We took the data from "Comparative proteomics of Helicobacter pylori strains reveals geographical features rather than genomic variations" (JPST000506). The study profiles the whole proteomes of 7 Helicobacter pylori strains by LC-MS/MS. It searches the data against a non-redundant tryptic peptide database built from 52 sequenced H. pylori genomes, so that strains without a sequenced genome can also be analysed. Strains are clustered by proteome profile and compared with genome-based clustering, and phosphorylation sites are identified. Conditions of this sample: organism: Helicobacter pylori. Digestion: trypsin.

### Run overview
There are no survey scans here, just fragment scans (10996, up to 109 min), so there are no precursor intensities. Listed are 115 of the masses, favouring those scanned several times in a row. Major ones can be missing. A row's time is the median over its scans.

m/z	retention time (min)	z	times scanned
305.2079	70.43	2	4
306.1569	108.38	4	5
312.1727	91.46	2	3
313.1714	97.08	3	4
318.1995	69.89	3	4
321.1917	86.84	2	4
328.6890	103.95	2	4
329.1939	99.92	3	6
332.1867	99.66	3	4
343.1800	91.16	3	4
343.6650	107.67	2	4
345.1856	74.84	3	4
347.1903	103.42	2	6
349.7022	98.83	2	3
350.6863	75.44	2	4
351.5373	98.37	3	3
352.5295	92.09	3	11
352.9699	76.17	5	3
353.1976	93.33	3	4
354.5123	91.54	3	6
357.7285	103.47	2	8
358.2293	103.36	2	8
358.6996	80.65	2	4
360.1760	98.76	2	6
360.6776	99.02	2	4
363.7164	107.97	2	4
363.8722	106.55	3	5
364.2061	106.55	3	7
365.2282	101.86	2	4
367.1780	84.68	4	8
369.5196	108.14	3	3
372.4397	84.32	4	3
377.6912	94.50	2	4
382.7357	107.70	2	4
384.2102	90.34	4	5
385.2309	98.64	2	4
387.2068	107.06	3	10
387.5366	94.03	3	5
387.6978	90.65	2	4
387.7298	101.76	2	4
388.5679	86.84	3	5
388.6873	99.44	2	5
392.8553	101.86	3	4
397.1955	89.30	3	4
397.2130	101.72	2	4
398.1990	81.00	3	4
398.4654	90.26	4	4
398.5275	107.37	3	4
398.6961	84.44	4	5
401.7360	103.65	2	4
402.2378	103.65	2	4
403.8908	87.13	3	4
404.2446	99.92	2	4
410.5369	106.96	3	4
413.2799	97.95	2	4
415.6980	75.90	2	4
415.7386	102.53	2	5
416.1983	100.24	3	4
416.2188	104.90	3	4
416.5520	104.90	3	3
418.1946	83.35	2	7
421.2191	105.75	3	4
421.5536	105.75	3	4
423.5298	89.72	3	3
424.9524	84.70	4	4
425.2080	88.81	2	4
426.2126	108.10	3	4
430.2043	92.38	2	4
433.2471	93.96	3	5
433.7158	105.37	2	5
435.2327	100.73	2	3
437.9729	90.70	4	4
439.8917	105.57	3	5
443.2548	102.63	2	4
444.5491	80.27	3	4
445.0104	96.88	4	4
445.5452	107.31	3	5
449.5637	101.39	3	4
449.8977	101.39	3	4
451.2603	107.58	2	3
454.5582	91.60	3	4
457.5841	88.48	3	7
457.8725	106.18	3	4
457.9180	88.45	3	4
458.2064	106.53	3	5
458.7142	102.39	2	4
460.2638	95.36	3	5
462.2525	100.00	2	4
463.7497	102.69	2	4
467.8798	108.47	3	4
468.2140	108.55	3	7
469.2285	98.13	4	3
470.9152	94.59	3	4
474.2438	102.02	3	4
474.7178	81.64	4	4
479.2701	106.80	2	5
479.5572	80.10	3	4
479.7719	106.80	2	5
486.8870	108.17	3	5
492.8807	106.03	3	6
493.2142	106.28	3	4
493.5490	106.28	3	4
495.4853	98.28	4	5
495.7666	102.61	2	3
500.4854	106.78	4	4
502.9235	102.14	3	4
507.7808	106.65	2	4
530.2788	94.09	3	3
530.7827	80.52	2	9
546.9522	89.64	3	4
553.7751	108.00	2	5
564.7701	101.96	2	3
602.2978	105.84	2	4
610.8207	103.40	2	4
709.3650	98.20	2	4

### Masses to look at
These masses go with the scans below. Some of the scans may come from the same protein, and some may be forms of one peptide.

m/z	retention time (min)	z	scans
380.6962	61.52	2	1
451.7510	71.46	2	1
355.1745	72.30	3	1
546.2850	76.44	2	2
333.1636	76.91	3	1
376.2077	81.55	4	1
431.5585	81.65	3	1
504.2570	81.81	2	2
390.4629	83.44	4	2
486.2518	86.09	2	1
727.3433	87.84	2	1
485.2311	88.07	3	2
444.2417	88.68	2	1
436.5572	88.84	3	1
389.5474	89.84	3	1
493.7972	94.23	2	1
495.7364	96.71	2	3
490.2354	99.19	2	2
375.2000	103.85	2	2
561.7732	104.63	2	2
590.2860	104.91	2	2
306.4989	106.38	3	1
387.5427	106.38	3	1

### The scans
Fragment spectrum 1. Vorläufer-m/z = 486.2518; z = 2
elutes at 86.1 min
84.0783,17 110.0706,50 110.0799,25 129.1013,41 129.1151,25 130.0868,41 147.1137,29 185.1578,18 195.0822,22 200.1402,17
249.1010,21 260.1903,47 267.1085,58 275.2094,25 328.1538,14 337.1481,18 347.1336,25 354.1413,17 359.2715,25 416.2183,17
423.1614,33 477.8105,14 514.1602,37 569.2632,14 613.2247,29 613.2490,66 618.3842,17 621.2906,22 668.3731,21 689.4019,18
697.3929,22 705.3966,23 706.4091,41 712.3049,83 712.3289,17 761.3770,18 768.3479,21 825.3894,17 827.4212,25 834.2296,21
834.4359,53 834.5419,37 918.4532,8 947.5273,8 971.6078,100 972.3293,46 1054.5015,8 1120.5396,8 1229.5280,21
Fragment ions:
110.07,imm(H)
129.10,y(1)-H2O
130.09,y(1)-NH3
147.11,y(1)
249.10,b(2)-H2O
267.11,b(2)
354.14,b(3)
359.27,y(3)
613.25,b(5)
705.40,y(6)
712.30,b(6)
825.39,b(7)
834.44,y(7)
Peptide matches:
#1 HESC[Carbamidomethyl]VVLK (0.98)

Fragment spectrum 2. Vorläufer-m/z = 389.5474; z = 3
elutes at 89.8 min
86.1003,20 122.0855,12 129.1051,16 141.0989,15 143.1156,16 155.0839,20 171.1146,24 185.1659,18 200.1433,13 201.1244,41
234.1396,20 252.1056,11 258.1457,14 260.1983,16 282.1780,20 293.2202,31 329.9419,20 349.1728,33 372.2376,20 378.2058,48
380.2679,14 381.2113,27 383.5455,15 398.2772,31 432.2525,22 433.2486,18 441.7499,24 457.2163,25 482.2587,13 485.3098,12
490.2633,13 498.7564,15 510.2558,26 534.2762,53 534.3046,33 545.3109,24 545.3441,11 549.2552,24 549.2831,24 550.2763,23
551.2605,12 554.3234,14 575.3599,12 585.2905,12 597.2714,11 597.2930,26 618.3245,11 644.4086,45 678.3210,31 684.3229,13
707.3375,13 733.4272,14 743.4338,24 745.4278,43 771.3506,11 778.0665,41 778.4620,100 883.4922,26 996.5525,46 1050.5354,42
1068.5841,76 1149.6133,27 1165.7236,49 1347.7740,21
Fragment ions:
143.12,a(2)
171.11,b(2)
260.20,y(2)
383.55,precursor-H2O+++
441.75,y(9)++
490.26,y(10)-NH3++
498.76,y(10)++
534.28,y(11)++
745.43,y(8)
1050.54,y(11)-NH3
Peptide matches:
#1 VANHGNGSGLLK (0.90)

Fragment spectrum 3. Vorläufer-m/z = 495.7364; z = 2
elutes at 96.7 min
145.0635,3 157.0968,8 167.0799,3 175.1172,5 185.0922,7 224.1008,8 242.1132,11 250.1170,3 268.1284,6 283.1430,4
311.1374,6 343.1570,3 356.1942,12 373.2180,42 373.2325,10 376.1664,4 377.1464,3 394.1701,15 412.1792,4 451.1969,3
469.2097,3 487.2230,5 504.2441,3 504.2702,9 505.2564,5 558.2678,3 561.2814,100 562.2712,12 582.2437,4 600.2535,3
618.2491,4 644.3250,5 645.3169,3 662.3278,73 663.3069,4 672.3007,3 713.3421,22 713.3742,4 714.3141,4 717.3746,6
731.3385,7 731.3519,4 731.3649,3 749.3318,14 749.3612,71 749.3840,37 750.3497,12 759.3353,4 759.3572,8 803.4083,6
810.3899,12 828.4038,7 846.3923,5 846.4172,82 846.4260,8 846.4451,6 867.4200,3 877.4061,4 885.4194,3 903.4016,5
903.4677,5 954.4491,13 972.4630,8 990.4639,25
Fragment ions:
145.06,b(2)
157.10,internal PS-CO
167.08,internal PS-H2O
175.12,y(1)
185.09,internal PS
224.10,b(3)-H2O
242.11,b(3)
311.14,b(4)-H2O
356.19,y(3)-NH3
373.22,y(3)
377.15,internal STGM
412.18,b(5)-H2O
469.21,b(6)-H2O
487.22,b(6)
561.28,y(5)
600.25,b(7)-H2O
618.25,b(7)
644.33,y(6)-H2O
662.33,y(6)
731.35,y(7)-H2O
749.36,y(7)
828.40,y(8)-H2O
846.42,y(8)
885.42,y(9)-H2O
990.46,precursor
Peptide matches:
#1 SGPSTGMPTR (0.99)

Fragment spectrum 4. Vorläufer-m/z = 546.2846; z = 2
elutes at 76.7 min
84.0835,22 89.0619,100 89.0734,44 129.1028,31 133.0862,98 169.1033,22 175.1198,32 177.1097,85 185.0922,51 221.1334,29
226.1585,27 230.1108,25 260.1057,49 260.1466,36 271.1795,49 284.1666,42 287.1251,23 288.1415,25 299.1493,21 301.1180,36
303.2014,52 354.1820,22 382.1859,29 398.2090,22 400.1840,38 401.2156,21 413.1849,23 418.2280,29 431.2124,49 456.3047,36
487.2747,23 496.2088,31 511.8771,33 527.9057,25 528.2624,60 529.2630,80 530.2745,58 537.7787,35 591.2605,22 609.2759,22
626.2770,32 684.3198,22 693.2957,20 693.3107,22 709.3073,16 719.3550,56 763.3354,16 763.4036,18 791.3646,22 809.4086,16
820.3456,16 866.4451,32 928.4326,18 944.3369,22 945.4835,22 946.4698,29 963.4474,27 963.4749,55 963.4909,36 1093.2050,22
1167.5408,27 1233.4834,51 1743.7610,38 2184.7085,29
Fragment ions:
129.10,y(1)-H2O
226.16,b(2)
284.17,y(2)
398.21,y(3)
537.78,precursor-NH3++
719.36,y(6)
791.36,b(7)-NH3
928.43,b(8)-NH3
963.47,y(8)
Peptide matches:
#1 KPFSYANHK (0.90)

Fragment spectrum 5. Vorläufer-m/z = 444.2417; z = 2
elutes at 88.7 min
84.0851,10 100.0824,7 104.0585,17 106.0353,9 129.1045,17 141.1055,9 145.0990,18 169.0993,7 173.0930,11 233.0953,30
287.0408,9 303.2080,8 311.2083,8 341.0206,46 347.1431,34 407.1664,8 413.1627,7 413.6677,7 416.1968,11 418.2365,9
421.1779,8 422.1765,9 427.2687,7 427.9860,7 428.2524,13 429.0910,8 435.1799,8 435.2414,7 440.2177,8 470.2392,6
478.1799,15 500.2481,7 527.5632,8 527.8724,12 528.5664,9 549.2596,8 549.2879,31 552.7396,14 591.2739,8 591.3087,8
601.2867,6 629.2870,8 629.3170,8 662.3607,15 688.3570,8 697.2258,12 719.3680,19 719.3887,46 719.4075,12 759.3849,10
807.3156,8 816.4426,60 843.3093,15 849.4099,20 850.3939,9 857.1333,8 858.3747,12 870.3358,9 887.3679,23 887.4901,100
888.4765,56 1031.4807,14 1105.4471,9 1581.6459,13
Fragment ions:
169.10,b(2)
303.21,y(2)
418.24,y(3)
435.24,precursor-H2O++
470.24,b(5)
549.29,y(4)
662.36,y(5)
719.39,y(6)
816.44,y(7)
Peptide matches:
#1 APGIMDRK (0.99)

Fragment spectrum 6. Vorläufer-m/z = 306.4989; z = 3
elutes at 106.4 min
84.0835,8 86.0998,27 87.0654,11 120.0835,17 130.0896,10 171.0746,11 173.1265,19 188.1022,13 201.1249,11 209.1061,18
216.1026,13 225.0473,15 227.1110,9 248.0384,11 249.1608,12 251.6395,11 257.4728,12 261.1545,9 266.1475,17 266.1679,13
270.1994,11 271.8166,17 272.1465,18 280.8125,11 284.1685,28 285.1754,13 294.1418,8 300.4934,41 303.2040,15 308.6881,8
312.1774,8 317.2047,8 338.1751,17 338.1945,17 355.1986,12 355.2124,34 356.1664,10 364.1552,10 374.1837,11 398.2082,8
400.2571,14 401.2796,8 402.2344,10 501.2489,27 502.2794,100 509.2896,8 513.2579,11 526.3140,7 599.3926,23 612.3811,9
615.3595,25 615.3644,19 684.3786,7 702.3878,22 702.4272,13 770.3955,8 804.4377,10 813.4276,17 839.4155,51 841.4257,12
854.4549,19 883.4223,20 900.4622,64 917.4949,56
Fragment ions:
120.08,imm(F)
188.10,a(2)
251.64,y(4)++
284.17,y(2)
300.49,precursor-H2O+++
338.18,y(3)-NH3
355.21,y(3)
398.21,b(4)-H2O
502.28,y(4)
615.36,y(5)
684.38,y(6)-H2O
702.39,y(6)
Peptide matches:
#1 NTSIFAHK (0.98)

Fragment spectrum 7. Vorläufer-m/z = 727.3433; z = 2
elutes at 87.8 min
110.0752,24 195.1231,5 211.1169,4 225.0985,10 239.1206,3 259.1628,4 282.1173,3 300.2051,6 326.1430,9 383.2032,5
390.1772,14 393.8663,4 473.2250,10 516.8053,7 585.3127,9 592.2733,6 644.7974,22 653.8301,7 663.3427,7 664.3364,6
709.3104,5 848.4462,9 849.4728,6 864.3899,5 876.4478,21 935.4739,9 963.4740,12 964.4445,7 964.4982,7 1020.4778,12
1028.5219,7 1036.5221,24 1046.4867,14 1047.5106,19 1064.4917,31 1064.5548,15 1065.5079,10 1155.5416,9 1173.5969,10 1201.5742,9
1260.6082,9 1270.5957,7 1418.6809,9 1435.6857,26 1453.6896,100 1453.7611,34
Fragment ions:
390.18,y(3)
473.23,b(7)-H2O++
585.31,b(4)
592.27,b(9)-H2O++
644.80,b(10)++
876.45,b(6)
935.47,a(7)
963.47,b(7)
1036.52,a(8)
1046.49,b(8)-H2O
1064.49,b(8)
1201.57,b(9)
1270.60,b(10)-H2O
1453.69,precursor
Peptide matches:
#1 [Carbamidomethyl]-KRENYQSTHSF (0.50)
#2 K[Carbamidomethyl]RENYQSTHSF (0.15)
#3 KRE[Carbamidomethyl]NYQSTHSF (0.10)
#4 anything else (0.25)
Positional isomers that this scan does not fully resolve.

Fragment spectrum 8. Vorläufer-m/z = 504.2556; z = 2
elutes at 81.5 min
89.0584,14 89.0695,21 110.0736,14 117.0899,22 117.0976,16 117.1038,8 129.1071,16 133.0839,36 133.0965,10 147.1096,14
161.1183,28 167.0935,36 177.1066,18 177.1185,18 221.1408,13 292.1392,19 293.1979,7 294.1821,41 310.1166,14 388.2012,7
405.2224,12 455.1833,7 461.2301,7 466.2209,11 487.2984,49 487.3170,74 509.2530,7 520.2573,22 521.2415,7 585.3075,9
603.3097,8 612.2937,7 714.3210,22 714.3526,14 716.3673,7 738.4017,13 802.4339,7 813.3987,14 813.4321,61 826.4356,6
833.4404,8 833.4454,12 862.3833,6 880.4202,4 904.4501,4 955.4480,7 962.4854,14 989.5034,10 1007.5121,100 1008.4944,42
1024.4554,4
Fragment ions:
110.07,imm(H)
147.11,y(1)
167.09,a(1)
292.14,b(2)
294.18,y(2)
405.22,b(3)
466.22,y(4)
714.32,b(6)
716.37,y(6)
813.43,y(7)
Peptide matches:
#1 H[Carbamidomethyl]PIHGDFK (0.80)
#2 [Carbamidomethyl]-HPIHGDFK (0.10)
Positional isomers that this scan does not fully resolve.

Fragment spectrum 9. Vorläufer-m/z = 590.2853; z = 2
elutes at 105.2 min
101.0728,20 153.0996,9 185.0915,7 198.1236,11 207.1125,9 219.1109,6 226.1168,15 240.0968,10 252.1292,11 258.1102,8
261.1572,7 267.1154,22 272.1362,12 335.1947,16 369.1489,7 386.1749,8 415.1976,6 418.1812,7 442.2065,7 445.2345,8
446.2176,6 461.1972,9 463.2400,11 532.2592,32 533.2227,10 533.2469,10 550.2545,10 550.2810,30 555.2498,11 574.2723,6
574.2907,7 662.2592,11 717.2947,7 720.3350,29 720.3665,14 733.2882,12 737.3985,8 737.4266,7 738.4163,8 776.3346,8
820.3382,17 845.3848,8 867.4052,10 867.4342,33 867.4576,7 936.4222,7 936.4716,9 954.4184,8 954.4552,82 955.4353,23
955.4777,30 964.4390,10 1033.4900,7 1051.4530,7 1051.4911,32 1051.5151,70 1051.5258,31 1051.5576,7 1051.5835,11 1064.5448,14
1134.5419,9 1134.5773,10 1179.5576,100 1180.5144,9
Fragment ions:
101.07,a(1)
198.12,a(2)
226.12,b(2)
335.19,y(3)
442.21,b(4)-H2O
445.23,y(4)-H2O
446.22,y(4)-NH3
574.29,y(5)-NH3
720.37,y(6)
845.38,b(7)
867.43,y(7)
954.46,y(8)
1033.49,y(9)-H2O
1051.52,y(9)
Peptide matches:
#1 [Carbamidomethyl]-APSFEQQSTK (0.80)
#2 anything else (0.20)

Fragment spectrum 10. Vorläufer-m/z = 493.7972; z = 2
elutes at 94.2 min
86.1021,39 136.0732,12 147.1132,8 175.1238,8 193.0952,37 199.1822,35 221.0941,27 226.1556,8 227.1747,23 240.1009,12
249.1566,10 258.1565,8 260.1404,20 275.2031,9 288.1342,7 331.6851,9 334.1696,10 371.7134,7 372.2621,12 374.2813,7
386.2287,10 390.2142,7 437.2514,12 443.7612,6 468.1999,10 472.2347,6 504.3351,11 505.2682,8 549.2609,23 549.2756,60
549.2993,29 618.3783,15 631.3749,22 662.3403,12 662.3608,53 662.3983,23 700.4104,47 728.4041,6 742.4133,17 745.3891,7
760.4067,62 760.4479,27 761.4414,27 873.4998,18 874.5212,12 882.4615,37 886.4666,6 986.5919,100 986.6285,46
Fragment ions:
147.11,y(1)
199.18,a(2)
227.17,b(2)
275.20,y(2)
371.71,y(6)-H2O++
374.28,y(3)
437.25,y(7)++
631.37,y(5)
742.41,y(6)-H2O
760.41,y(6)
873.50,y(7)
Peptide matches:
#1 LLEQEVKK (0.85)
#2 anything else (0.15)

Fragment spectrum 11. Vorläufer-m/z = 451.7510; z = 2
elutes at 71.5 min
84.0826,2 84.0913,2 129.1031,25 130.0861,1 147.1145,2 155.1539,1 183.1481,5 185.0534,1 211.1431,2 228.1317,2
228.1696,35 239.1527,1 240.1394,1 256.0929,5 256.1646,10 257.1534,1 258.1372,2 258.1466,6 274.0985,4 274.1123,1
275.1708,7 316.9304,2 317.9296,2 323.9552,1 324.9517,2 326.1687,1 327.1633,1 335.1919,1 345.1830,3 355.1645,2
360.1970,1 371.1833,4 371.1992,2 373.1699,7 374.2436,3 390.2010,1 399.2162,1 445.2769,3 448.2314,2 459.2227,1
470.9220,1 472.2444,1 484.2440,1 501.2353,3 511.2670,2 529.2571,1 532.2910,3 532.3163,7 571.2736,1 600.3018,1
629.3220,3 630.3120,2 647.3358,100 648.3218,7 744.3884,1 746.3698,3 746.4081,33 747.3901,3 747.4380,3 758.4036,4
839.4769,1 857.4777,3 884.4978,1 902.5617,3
Fragment ions:
129.10,a(1)
130.09,y(1)-NH3
147.11,y(1)
228.17,a(2)
256.16,b(2)
258.15,y(2)-NH3
275.17,y(2)
371.20,b(3)
373.17,internal VDSA
374.24,y(3)
445.28,y(4)
529.26,b(5)
532.32,y(5)
629.32,y(6)-H2O
630.31,y(6)-NH3
647.34,y(6)
746.41,y(7)
Peptide matches:
#1 [Carbamidomethyl]-VVDSAVQK (0.65)
#2 anything else (0.35)

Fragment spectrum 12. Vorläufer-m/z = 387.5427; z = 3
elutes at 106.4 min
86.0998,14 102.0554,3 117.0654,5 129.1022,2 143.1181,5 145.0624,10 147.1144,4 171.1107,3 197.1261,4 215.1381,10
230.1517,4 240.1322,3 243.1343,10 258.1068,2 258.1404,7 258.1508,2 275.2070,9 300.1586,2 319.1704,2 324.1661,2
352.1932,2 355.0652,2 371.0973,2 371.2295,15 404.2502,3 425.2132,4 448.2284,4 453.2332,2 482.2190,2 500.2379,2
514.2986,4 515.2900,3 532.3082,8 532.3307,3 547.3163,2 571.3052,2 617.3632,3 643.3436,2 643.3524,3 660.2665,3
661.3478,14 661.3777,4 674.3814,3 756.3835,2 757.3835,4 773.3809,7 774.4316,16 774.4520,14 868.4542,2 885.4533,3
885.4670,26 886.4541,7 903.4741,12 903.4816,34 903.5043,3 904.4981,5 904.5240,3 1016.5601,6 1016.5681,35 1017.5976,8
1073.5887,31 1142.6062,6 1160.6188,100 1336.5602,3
Fragment ions:
102.06,imm(E)
129.10,y(1)-H2O
147.11,y(1)
258.14,y(4)-H2O++
275.21,y(2)
371.23,b(3)
404.25,y(3)
515.29,y(4)-H2O
643.34,y(5)-H2O
661.35,y(5)
757.38,b(6)
773.38,y(6)-NH3
1160.62,precursor
Peptide matches:
#1 KLEEQEEKK (0.40)
#2 KELEQEEKK (0.15)
#3 KLEEEQEKK (0.05)
#4 anything else (0.40)
These differ by one swap of neighbours.

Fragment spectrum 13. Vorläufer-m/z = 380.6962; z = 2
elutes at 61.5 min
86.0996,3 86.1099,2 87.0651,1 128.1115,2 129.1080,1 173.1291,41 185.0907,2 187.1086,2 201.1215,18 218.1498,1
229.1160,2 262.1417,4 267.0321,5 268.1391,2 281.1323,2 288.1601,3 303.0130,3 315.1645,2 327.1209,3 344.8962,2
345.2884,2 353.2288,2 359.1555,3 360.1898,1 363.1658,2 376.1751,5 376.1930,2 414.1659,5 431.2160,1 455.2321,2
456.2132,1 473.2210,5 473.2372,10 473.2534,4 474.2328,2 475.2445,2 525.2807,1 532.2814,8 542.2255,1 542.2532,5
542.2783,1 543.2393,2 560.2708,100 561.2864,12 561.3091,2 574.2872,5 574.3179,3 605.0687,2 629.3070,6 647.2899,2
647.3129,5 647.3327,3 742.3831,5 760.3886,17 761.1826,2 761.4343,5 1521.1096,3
Fragment ions:
173.13,a(2)
201.12,b(2)
262.14,y(2)
288.16,b(3)
359.16,y(3)-NH3
414.17,internal SPND
455.23,y(4)-H2O
456.21,y(4)-NH3
473.24,y(4)
542.25,y(5)-H2O
543.24,y(5)-NH3
560.27,y(5)
760.39,precursor
Peptide matches:
#1 SISPNDK (0.65)
#2 anything else (0.35)

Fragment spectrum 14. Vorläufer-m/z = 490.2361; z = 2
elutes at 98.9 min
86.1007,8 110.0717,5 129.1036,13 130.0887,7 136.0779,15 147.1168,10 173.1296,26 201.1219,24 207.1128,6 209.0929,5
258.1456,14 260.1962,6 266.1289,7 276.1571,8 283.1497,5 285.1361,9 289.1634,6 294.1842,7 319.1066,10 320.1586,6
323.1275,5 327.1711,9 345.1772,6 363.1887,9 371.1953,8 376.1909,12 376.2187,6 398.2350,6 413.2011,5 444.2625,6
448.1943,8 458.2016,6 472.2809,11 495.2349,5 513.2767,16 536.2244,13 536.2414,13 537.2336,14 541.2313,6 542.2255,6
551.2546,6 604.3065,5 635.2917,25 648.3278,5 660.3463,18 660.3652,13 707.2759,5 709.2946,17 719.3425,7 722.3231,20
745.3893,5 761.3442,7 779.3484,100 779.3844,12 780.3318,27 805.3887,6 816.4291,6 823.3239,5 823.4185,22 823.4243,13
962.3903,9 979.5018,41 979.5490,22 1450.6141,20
Fragment ions:
173.13,a(2)
201.12,b(2)
258.15,b(3)
289.16,y(3)
327.17,b(4)-H2O
345.18,b(4)
376.19,y(4)
536.22,y(5)
635.29,y(6)
722.32,y(7)
761.34,y(8)-H2O
779.35,y(8)
Peptide matches:
#1 SLGSVC[Carbamidomethyl]SGGR (0.99)

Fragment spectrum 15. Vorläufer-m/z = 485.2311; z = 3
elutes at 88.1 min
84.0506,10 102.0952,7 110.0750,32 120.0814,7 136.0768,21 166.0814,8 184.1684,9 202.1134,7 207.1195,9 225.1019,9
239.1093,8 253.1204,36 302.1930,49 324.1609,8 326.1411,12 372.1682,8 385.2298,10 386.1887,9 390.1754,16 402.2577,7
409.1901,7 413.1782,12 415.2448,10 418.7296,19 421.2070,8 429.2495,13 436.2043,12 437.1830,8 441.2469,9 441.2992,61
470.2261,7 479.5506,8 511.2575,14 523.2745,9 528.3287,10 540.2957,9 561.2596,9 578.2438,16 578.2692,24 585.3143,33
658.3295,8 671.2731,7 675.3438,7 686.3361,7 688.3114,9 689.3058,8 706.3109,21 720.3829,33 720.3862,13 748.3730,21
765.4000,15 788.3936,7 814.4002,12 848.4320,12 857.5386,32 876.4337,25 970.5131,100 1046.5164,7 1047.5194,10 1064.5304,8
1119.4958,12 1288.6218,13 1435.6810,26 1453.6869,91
Fragment ions:
120.08,imm(F)
136.08,imm(Y)
253.12,y(2)
372.17,y(3)-H2O
390.18,y(3)
413.18,internal STHS
479.55,precursor-NH3+++
585.31,b(4)
688.31,y(6)-H2O
706.31,y(6)
720.38,a(5)
748.37,b(5)
876.43,b(6)
1046.52,b(8)-H2O
1064.53,b(8)
1288.62,b(10)
1453.69,precursor
Peptide matches:
#1 K[Carbamidomethyl]RENYQSTHSF (0.30)
#2 [Carbamidomethyl]-KRENYQSTHSF (0.30)
#3 KRE[Carbamidomethyl]NYQSTHSF (0.10)
#4 anything else (0.30)
Positional isomers that this scan does not fully resolve.

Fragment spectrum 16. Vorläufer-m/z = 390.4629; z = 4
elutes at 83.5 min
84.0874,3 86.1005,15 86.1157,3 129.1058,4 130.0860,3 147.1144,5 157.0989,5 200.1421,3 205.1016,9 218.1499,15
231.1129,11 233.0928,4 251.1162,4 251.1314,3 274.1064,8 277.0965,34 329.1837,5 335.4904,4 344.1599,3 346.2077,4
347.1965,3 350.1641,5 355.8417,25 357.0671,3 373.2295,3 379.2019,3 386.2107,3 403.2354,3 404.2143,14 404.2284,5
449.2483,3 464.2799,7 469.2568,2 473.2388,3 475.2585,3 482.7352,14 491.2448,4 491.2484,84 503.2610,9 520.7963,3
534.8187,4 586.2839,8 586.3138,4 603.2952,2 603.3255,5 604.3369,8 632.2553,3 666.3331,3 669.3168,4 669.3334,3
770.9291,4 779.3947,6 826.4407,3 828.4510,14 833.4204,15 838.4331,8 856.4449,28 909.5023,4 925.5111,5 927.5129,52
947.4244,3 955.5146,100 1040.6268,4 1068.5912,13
Fragment ions:
130.09,y(1)-NH3
147.11,y(1)
200.14,y(2)-H2O
218.15,y(2)
274.11,internal SGE
329.18,y(3)-H2O
347.20,y(3)
386.21,precursor-NH3++++
404.21,y(4)
449.25,y(13)+++
469.26,b(8)-H2O++
473.24,y(5)-H2O
491.24,y(5)
586.31,y(6)-H2O
604.34,y(6)
828.45,a(7)
838.43,b(7)-H2O
856.44,b(7)
927.51,a(8)
955.51,b(8)
1068.59,b(9)
Peptide matches:
#1 [Carbamidomethyl]-RTNRPSSVISGEAK (0.85)
#2 anything else (0.15)

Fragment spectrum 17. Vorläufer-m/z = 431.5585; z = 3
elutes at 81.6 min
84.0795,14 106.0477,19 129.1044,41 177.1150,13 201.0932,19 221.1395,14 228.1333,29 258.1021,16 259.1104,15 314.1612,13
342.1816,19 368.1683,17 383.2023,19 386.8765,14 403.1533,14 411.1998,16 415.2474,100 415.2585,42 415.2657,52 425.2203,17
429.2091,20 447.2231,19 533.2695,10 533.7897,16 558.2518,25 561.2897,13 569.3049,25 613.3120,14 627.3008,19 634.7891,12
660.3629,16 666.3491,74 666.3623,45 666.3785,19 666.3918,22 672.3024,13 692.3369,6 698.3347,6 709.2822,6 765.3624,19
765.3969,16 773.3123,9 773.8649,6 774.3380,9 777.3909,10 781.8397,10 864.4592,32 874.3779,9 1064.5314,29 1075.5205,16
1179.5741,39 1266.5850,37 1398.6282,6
Fragment ions:
84.08,imm(K-NH3)
129.10,a(1)
228.13,b(2)
342.18,b(3)
411.20,b(4)-H2O
429.21,b(4)
533.27,y(10)++
569.30,y(5)
627.30,b(6)
666.36,y(6)
864.46,y(8)
Peptide matches:
#1 [Carbamidomethyl]-VANSPTPIGHDK (0.35)
#2 anything else (0.65)

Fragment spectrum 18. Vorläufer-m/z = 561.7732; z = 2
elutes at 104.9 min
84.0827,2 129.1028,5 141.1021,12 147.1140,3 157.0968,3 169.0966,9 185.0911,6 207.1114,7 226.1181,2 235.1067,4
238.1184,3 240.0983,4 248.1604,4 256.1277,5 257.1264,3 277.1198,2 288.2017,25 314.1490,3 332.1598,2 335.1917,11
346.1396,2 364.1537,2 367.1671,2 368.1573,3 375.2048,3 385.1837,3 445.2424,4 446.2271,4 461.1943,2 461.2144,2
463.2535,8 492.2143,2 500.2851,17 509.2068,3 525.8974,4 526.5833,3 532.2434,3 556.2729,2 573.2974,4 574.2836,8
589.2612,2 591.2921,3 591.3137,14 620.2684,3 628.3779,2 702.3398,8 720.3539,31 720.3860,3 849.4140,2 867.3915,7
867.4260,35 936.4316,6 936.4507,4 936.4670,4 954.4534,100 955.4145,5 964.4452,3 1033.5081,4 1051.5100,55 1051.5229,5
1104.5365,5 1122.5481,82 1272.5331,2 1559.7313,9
Fragment ions:
129.10,y(1)-H2O
141.10,a(2)
147.11,y(1)
157.10,internal PS-CO
169.10,b(2)
185.09,internal PS
207.11,internal SF-CO
235.11,internal SF
238.12,b(3)-H2O
248.16,y(2)
256.13,b(3)
257.13,internal QQ
277.12,internal FE
314.15,internal PSF-H2O
332.16,internal PSF
335.19,y(3)
346.14,internal SFE-H2O
364.15,internal SFE
385.18,b(4)-H2O
445.24,y(4)-H2O
446.23,y(4)-NH3
463.25,y(4)
492.21,internal SFEQ
532.24,b(5)
573.30,y(5)-H2O
574.28,y(5)-NH3
589.26,internal PSFEQ
591.31,y(5)
702.34,y(6)-H2O
720.35,y(6)
849.41,y(7)-H2O
867.43,y(7)
936.45,y(8)-H2O
954.45,y(8)
1033.51,y(9)-H2O
1051.51,y(9)
1122.55,precursor
Peptide matches:
#1 APSFEQQSTK (0.99)

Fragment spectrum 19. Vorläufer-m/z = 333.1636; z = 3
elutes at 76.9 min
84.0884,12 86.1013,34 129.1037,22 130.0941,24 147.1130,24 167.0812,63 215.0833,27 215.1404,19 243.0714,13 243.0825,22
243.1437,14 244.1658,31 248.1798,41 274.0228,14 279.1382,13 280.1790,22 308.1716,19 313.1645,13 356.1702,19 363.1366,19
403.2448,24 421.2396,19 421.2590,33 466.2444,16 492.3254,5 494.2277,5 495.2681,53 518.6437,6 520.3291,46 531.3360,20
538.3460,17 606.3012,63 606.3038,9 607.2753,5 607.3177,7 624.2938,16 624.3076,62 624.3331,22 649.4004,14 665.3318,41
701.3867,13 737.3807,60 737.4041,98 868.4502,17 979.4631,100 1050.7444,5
Fragment ions:
129.10,y(1)-H2O
147.11,y(1)
243.08,b(2)-H2O
244.17,y(2)
356.17,b(3)-H2O
495.27,y(4)
606.30,y(5)-H2O
607.28,y(5)-NH3
624.31,y(5)
737.40,y(6)
868.45,y(7)
Peptide matches:
#1 EMLENHPK (0.99)

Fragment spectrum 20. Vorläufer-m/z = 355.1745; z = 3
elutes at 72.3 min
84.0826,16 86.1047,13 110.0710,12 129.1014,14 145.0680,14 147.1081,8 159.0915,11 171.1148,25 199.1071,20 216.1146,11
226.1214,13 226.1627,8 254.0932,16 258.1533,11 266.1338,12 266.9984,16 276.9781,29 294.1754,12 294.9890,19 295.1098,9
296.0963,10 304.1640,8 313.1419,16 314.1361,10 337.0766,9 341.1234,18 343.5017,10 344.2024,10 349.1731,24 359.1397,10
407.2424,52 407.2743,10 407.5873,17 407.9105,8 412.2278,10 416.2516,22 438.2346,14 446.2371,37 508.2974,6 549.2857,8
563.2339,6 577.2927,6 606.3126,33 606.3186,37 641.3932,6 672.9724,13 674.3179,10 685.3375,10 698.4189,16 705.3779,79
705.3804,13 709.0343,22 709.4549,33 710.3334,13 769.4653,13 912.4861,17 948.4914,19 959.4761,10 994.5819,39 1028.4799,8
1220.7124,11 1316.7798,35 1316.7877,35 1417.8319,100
Fragment ions:
110.07,imm(H)
129.10,y(1)-H2O
159.09,imm(W)
341.12,b(3)-H2O
349.17,precursor-H2O+++
359.14,b(3)
412.23,y(3)
446.24,y(7)++
549.29,y(4)
606.31,y(5)
705.38,y(6)
948.49,y(8)
Peptide matches:
#1 DGWVGHHQK (0.80)
#2 anything else (0.20)

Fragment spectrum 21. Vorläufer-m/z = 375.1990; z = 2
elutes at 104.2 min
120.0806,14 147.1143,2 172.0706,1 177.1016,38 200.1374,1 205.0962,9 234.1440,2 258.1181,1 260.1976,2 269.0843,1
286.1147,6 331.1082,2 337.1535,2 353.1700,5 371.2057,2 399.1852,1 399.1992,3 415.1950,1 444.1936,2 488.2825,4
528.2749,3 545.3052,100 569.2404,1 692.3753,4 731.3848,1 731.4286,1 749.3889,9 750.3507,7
Fragment ions:
120.08,imm(F)
147.11,y(1)
172.07,internal GN
177.10,a(2)
205.10,b(2)
260.20,y(2)
286.11,internal GNN
399.20,internal GNNI
488.28,y(4)
528.27,y(5)-NH3
545.31,y(5)
692.38,y(6)
Peptide matches:
#1 GFGNNIK (0.99)

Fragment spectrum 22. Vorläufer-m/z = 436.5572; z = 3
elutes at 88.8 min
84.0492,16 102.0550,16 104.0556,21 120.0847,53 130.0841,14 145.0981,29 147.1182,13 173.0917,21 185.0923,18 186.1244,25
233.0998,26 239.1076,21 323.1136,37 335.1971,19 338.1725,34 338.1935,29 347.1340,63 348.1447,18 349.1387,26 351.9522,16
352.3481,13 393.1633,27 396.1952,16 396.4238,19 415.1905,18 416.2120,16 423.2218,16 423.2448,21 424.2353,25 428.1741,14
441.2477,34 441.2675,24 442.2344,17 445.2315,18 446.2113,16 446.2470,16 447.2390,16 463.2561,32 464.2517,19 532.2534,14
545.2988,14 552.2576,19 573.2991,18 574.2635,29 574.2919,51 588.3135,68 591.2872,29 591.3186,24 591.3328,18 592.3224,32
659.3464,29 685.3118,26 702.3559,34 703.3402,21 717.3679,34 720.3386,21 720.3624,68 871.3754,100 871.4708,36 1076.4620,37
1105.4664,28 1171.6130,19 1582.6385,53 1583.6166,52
Compared with scan 18, this peptide measures about 185.12 Da heavier. Recurring here: scan 18's y(3), y(4), y(5) and y(6). Moved by the same mass: that scan's b(3) to 441.25 (b(4) here), b(5) to 717.37 (b(6) here).
Fragment ions:
102.06,imm(E)
120.08,imm(F)
130.08,y(1)-NH3
186.12,b(1)
335.20,y(3)
423.22,b(7)++
423.24,b(4)-H2O
441.25,b(4)
463.26,y(4)
573.30,y(5)-H2O
574.29,y(5)-NH3
588.31,b(5)
591.32,y(5)
702.36,y(6)-H2O
703.34,y(6)-NH3
717.37,b(6)
720.36,y(6)
Peptide matches:
#1 [Carbamidomethyl]-KAPSFEQQSTK (0.60)
#2 K[Carbamidomethyl]APSFEQQSTK (0.30)
Positional isomers that this scan does not fully resolve.

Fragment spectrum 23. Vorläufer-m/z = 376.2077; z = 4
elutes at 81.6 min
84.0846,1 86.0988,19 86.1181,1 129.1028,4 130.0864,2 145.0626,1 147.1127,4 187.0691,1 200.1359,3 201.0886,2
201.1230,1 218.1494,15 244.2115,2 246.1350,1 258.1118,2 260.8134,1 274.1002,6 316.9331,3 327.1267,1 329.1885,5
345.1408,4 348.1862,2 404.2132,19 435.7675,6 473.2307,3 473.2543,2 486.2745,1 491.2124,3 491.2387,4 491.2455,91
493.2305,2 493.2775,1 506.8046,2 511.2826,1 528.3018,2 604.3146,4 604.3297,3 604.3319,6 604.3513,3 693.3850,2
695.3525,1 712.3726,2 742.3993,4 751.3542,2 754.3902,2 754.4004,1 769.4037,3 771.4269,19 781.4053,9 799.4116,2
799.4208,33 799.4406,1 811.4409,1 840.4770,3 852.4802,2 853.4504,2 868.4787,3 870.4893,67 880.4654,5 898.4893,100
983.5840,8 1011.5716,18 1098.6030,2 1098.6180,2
Relative to scan 16, the neutral mass is about 57.02 Da lighter. Shared peaks include that scan's y(1), y(2), y(4), y(5) and y(6). Shifted by that mass: that scan's b(7) to 799.42, b(8) to 898.49, b(9) to 1011.57.
Fragment ions:
86.10,imm(L/I)
129.10,y(1)-H2O
130.09,y(1)-NH3
147.11,y(1)
187.07,internal GE
201.09,internal EA
201.12,y(2)-NH3
218.15,y(2)
345.14,internal SGEA
348.19,b(6)-NH3++
404.21,y(4)
473.23,y(5)-H2O
491.25,y(5)
528.30,b(4)
604.33,y(6)
695.35,b(6)-NH3
771.43,a(7)
781.41,b(7)-H2O
799.42,b(7)
870.49,a(8)
880.47,b(8)-H2O
898.49,b(8)
1011.57,b(9)
1098.60,b(10)
Peptide matches:
#1 RTNRPSSVISGEAK (0.99)

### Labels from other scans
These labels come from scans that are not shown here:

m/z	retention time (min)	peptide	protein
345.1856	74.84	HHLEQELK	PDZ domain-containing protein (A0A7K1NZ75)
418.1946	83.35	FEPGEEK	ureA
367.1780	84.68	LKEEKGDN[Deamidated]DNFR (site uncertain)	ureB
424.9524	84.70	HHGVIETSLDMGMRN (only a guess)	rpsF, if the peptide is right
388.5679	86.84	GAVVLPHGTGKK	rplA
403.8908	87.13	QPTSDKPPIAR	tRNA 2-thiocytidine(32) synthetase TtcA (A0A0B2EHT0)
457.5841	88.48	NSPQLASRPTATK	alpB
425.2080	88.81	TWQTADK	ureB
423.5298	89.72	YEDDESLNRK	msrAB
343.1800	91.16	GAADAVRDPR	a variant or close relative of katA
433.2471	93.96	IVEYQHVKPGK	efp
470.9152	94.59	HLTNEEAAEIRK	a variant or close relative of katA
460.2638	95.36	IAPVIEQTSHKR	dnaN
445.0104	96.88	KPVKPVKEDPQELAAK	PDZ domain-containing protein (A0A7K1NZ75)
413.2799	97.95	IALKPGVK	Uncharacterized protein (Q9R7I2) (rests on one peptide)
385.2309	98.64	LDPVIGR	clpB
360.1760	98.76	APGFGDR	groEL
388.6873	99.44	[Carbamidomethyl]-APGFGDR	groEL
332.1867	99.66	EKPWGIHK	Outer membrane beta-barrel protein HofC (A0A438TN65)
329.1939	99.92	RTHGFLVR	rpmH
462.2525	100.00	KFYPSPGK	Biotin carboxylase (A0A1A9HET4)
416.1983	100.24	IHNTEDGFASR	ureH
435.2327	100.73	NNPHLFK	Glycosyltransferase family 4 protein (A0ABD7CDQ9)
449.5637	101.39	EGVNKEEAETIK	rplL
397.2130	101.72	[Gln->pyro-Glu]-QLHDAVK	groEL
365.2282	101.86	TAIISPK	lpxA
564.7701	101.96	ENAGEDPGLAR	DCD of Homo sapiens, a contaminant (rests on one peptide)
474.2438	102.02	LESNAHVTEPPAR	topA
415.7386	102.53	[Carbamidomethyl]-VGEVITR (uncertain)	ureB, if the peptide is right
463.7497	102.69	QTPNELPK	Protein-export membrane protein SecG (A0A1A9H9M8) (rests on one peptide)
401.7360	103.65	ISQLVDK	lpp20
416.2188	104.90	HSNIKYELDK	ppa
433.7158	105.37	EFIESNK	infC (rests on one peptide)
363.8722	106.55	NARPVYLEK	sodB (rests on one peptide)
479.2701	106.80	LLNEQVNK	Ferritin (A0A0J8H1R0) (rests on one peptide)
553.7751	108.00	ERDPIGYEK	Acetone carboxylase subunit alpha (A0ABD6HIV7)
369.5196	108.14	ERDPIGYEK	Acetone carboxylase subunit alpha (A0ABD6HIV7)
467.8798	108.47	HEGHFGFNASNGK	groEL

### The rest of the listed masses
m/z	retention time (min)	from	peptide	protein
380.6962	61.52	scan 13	SISPNDK (uncertain)	Thioredoxin fold domain-containing protein (A0AAW8XER3), if the peptide is right
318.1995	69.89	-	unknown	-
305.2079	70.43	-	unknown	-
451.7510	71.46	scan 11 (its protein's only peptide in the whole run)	[Carbamidomethyl]-VVDSAVQK (uncertain)	icd, if the peptide is right (rests on one peptide)
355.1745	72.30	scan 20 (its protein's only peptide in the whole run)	DGWVGHHQK (uncertain)	a variant or close relative of Type I restriction enzyme endonuclease subunit (A0A7K1NZC9), if the peptide is right (rests on one peptide)
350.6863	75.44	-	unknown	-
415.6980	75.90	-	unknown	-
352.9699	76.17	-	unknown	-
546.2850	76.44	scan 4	KPFSYANHK	hisS
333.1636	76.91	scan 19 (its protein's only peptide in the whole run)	EMLENHPK	HP_0415 (or a close relative) (rests on one peptide)
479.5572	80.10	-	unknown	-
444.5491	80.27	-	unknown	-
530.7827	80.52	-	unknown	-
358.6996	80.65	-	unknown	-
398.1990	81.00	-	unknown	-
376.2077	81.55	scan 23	RTNRPSSVISGEAK	accD
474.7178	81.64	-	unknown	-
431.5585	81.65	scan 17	[Carbamidomethyl]-VANSPTPIGHDK (only a guess)	DUF342 domain-containing protein (A0AAE7P6C7), if the peptide is right
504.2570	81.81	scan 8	H[Carbamidomethyl]PIHGDFK (site uncertain)	2-oxoglutarate synthase subunit alpha (A0A0K9MSJ2)
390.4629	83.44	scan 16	[Carbamidomethyl]-RTNRPSSVISGEAK	accD
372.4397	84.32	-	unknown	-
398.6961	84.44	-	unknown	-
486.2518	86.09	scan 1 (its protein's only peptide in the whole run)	HESC[Carbamidomethyl]VVLK	Fibronectin/fibrinogen-binding protein (A0A060PR65) (rests on one peptide)
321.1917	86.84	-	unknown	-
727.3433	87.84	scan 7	[Carbamidomethyl]-KRENYQSTHSF (only a guess)	hypB, if the peptide is right
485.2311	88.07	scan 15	K[Carbamidomethyl]RENYQSTHSF (only a guess)	hypB, if the peptide is right
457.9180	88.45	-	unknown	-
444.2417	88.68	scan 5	APGIMDRK	atpA
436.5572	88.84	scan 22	[Carbamidomethyl]-KAPSFEQQSTK (site uncertain)	atpD
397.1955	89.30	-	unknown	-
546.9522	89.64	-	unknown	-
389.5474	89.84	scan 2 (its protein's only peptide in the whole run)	VANHGNGSGLLK	dus (rests on one peptide)
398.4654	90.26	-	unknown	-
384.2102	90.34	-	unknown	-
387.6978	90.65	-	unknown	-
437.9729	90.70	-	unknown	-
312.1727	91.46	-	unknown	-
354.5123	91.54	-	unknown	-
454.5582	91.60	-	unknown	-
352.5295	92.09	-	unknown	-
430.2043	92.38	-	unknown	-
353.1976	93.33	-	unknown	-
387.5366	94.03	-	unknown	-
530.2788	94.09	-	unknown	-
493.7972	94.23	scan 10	LLEQEVKK	Cag pathogenicity island protein (Q75XH1)
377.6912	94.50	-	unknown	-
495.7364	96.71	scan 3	SGPSTGMPTR	2-oxoglutarate synthase subunit alpha (A0A0K9MSJ2)
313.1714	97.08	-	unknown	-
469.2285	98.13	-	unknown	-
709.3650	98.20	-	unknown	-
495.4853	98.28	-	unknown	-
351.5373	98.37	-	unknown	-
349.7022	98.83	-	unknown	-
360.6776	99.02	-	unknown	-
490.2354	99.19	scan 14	SLGSVC[Carbamidomethyl]SGGR	hisS
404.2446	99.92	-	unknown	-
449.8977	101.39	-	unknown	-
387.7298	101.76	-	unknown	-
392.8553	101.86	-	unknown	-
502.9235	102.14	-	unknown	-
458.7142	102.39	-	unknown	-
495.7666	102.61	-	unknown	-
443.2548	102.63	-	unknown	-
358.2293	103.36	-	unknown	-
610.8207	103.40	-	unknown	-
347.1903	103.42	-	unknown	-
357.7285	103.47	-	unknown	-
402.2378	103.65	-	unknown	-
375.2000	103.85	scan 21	GFGNNIK	atpA
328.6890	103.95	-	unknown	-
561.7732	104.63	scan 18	APSFEQQSTK	atpD
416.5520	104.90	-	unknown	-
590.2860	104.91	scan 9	[Carbamidomethyl]-APSFEQQSTK (uncertain)	atpD, if the peptide is right
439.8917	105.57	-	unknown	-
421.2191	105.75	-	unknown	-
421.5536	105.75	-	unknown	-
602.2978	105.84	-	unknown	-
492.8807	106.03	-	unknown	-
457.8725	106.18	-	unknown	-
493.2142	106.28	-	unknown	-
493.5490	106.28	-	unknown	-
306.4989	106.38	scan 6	NTSIFAHK	COG3014 family protein (A0AAE7PKV9)
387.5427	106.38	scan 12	KLEEQEEKK (only a guess)	a variant or close relative of Cag pathogenicity island protein (Q75XH1), if the peptide is right
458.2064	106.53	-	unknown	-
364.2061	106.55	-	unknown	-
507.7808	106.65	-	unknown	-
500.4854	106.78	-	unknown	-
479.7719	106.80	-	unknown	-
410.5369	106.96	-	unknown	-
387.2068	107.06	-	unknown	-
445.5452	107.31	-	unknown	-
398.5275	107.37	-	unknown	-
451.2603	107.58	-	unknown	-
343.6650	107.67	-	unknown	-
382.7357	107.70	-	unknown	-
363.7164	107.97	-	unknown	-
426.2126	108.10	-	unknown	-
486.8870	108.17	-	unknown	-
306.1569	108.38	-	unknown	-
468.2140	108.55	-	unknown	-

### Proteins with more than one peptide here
- Scans 3 and 8: 2 peptides of 2-oxoglutarate synthase subunit alpha (BIZ48_02815, A0A0K9MSJ2). These scans cover residues 107-116 and 127-134 of its 375 residues.
- Scans 4 and 14: 2 peptides of Histidine--tRNA ligase (hisS, P56455). These scans cover residues 295-304 and 386-394 of its 442 residues.
- Scans 5 and 21: 2 peptides of ATP synthase subunit alpha (atpA, P55987). These scans cover residues 78-84 and 134-141 of its 503 residues.
- Scans 18 and 22: 2 peptides of ATP synthase subunit beta (atpD, P55988). These scans cover residues 118-128 of its 469 residues. Scan 9 may belong here too.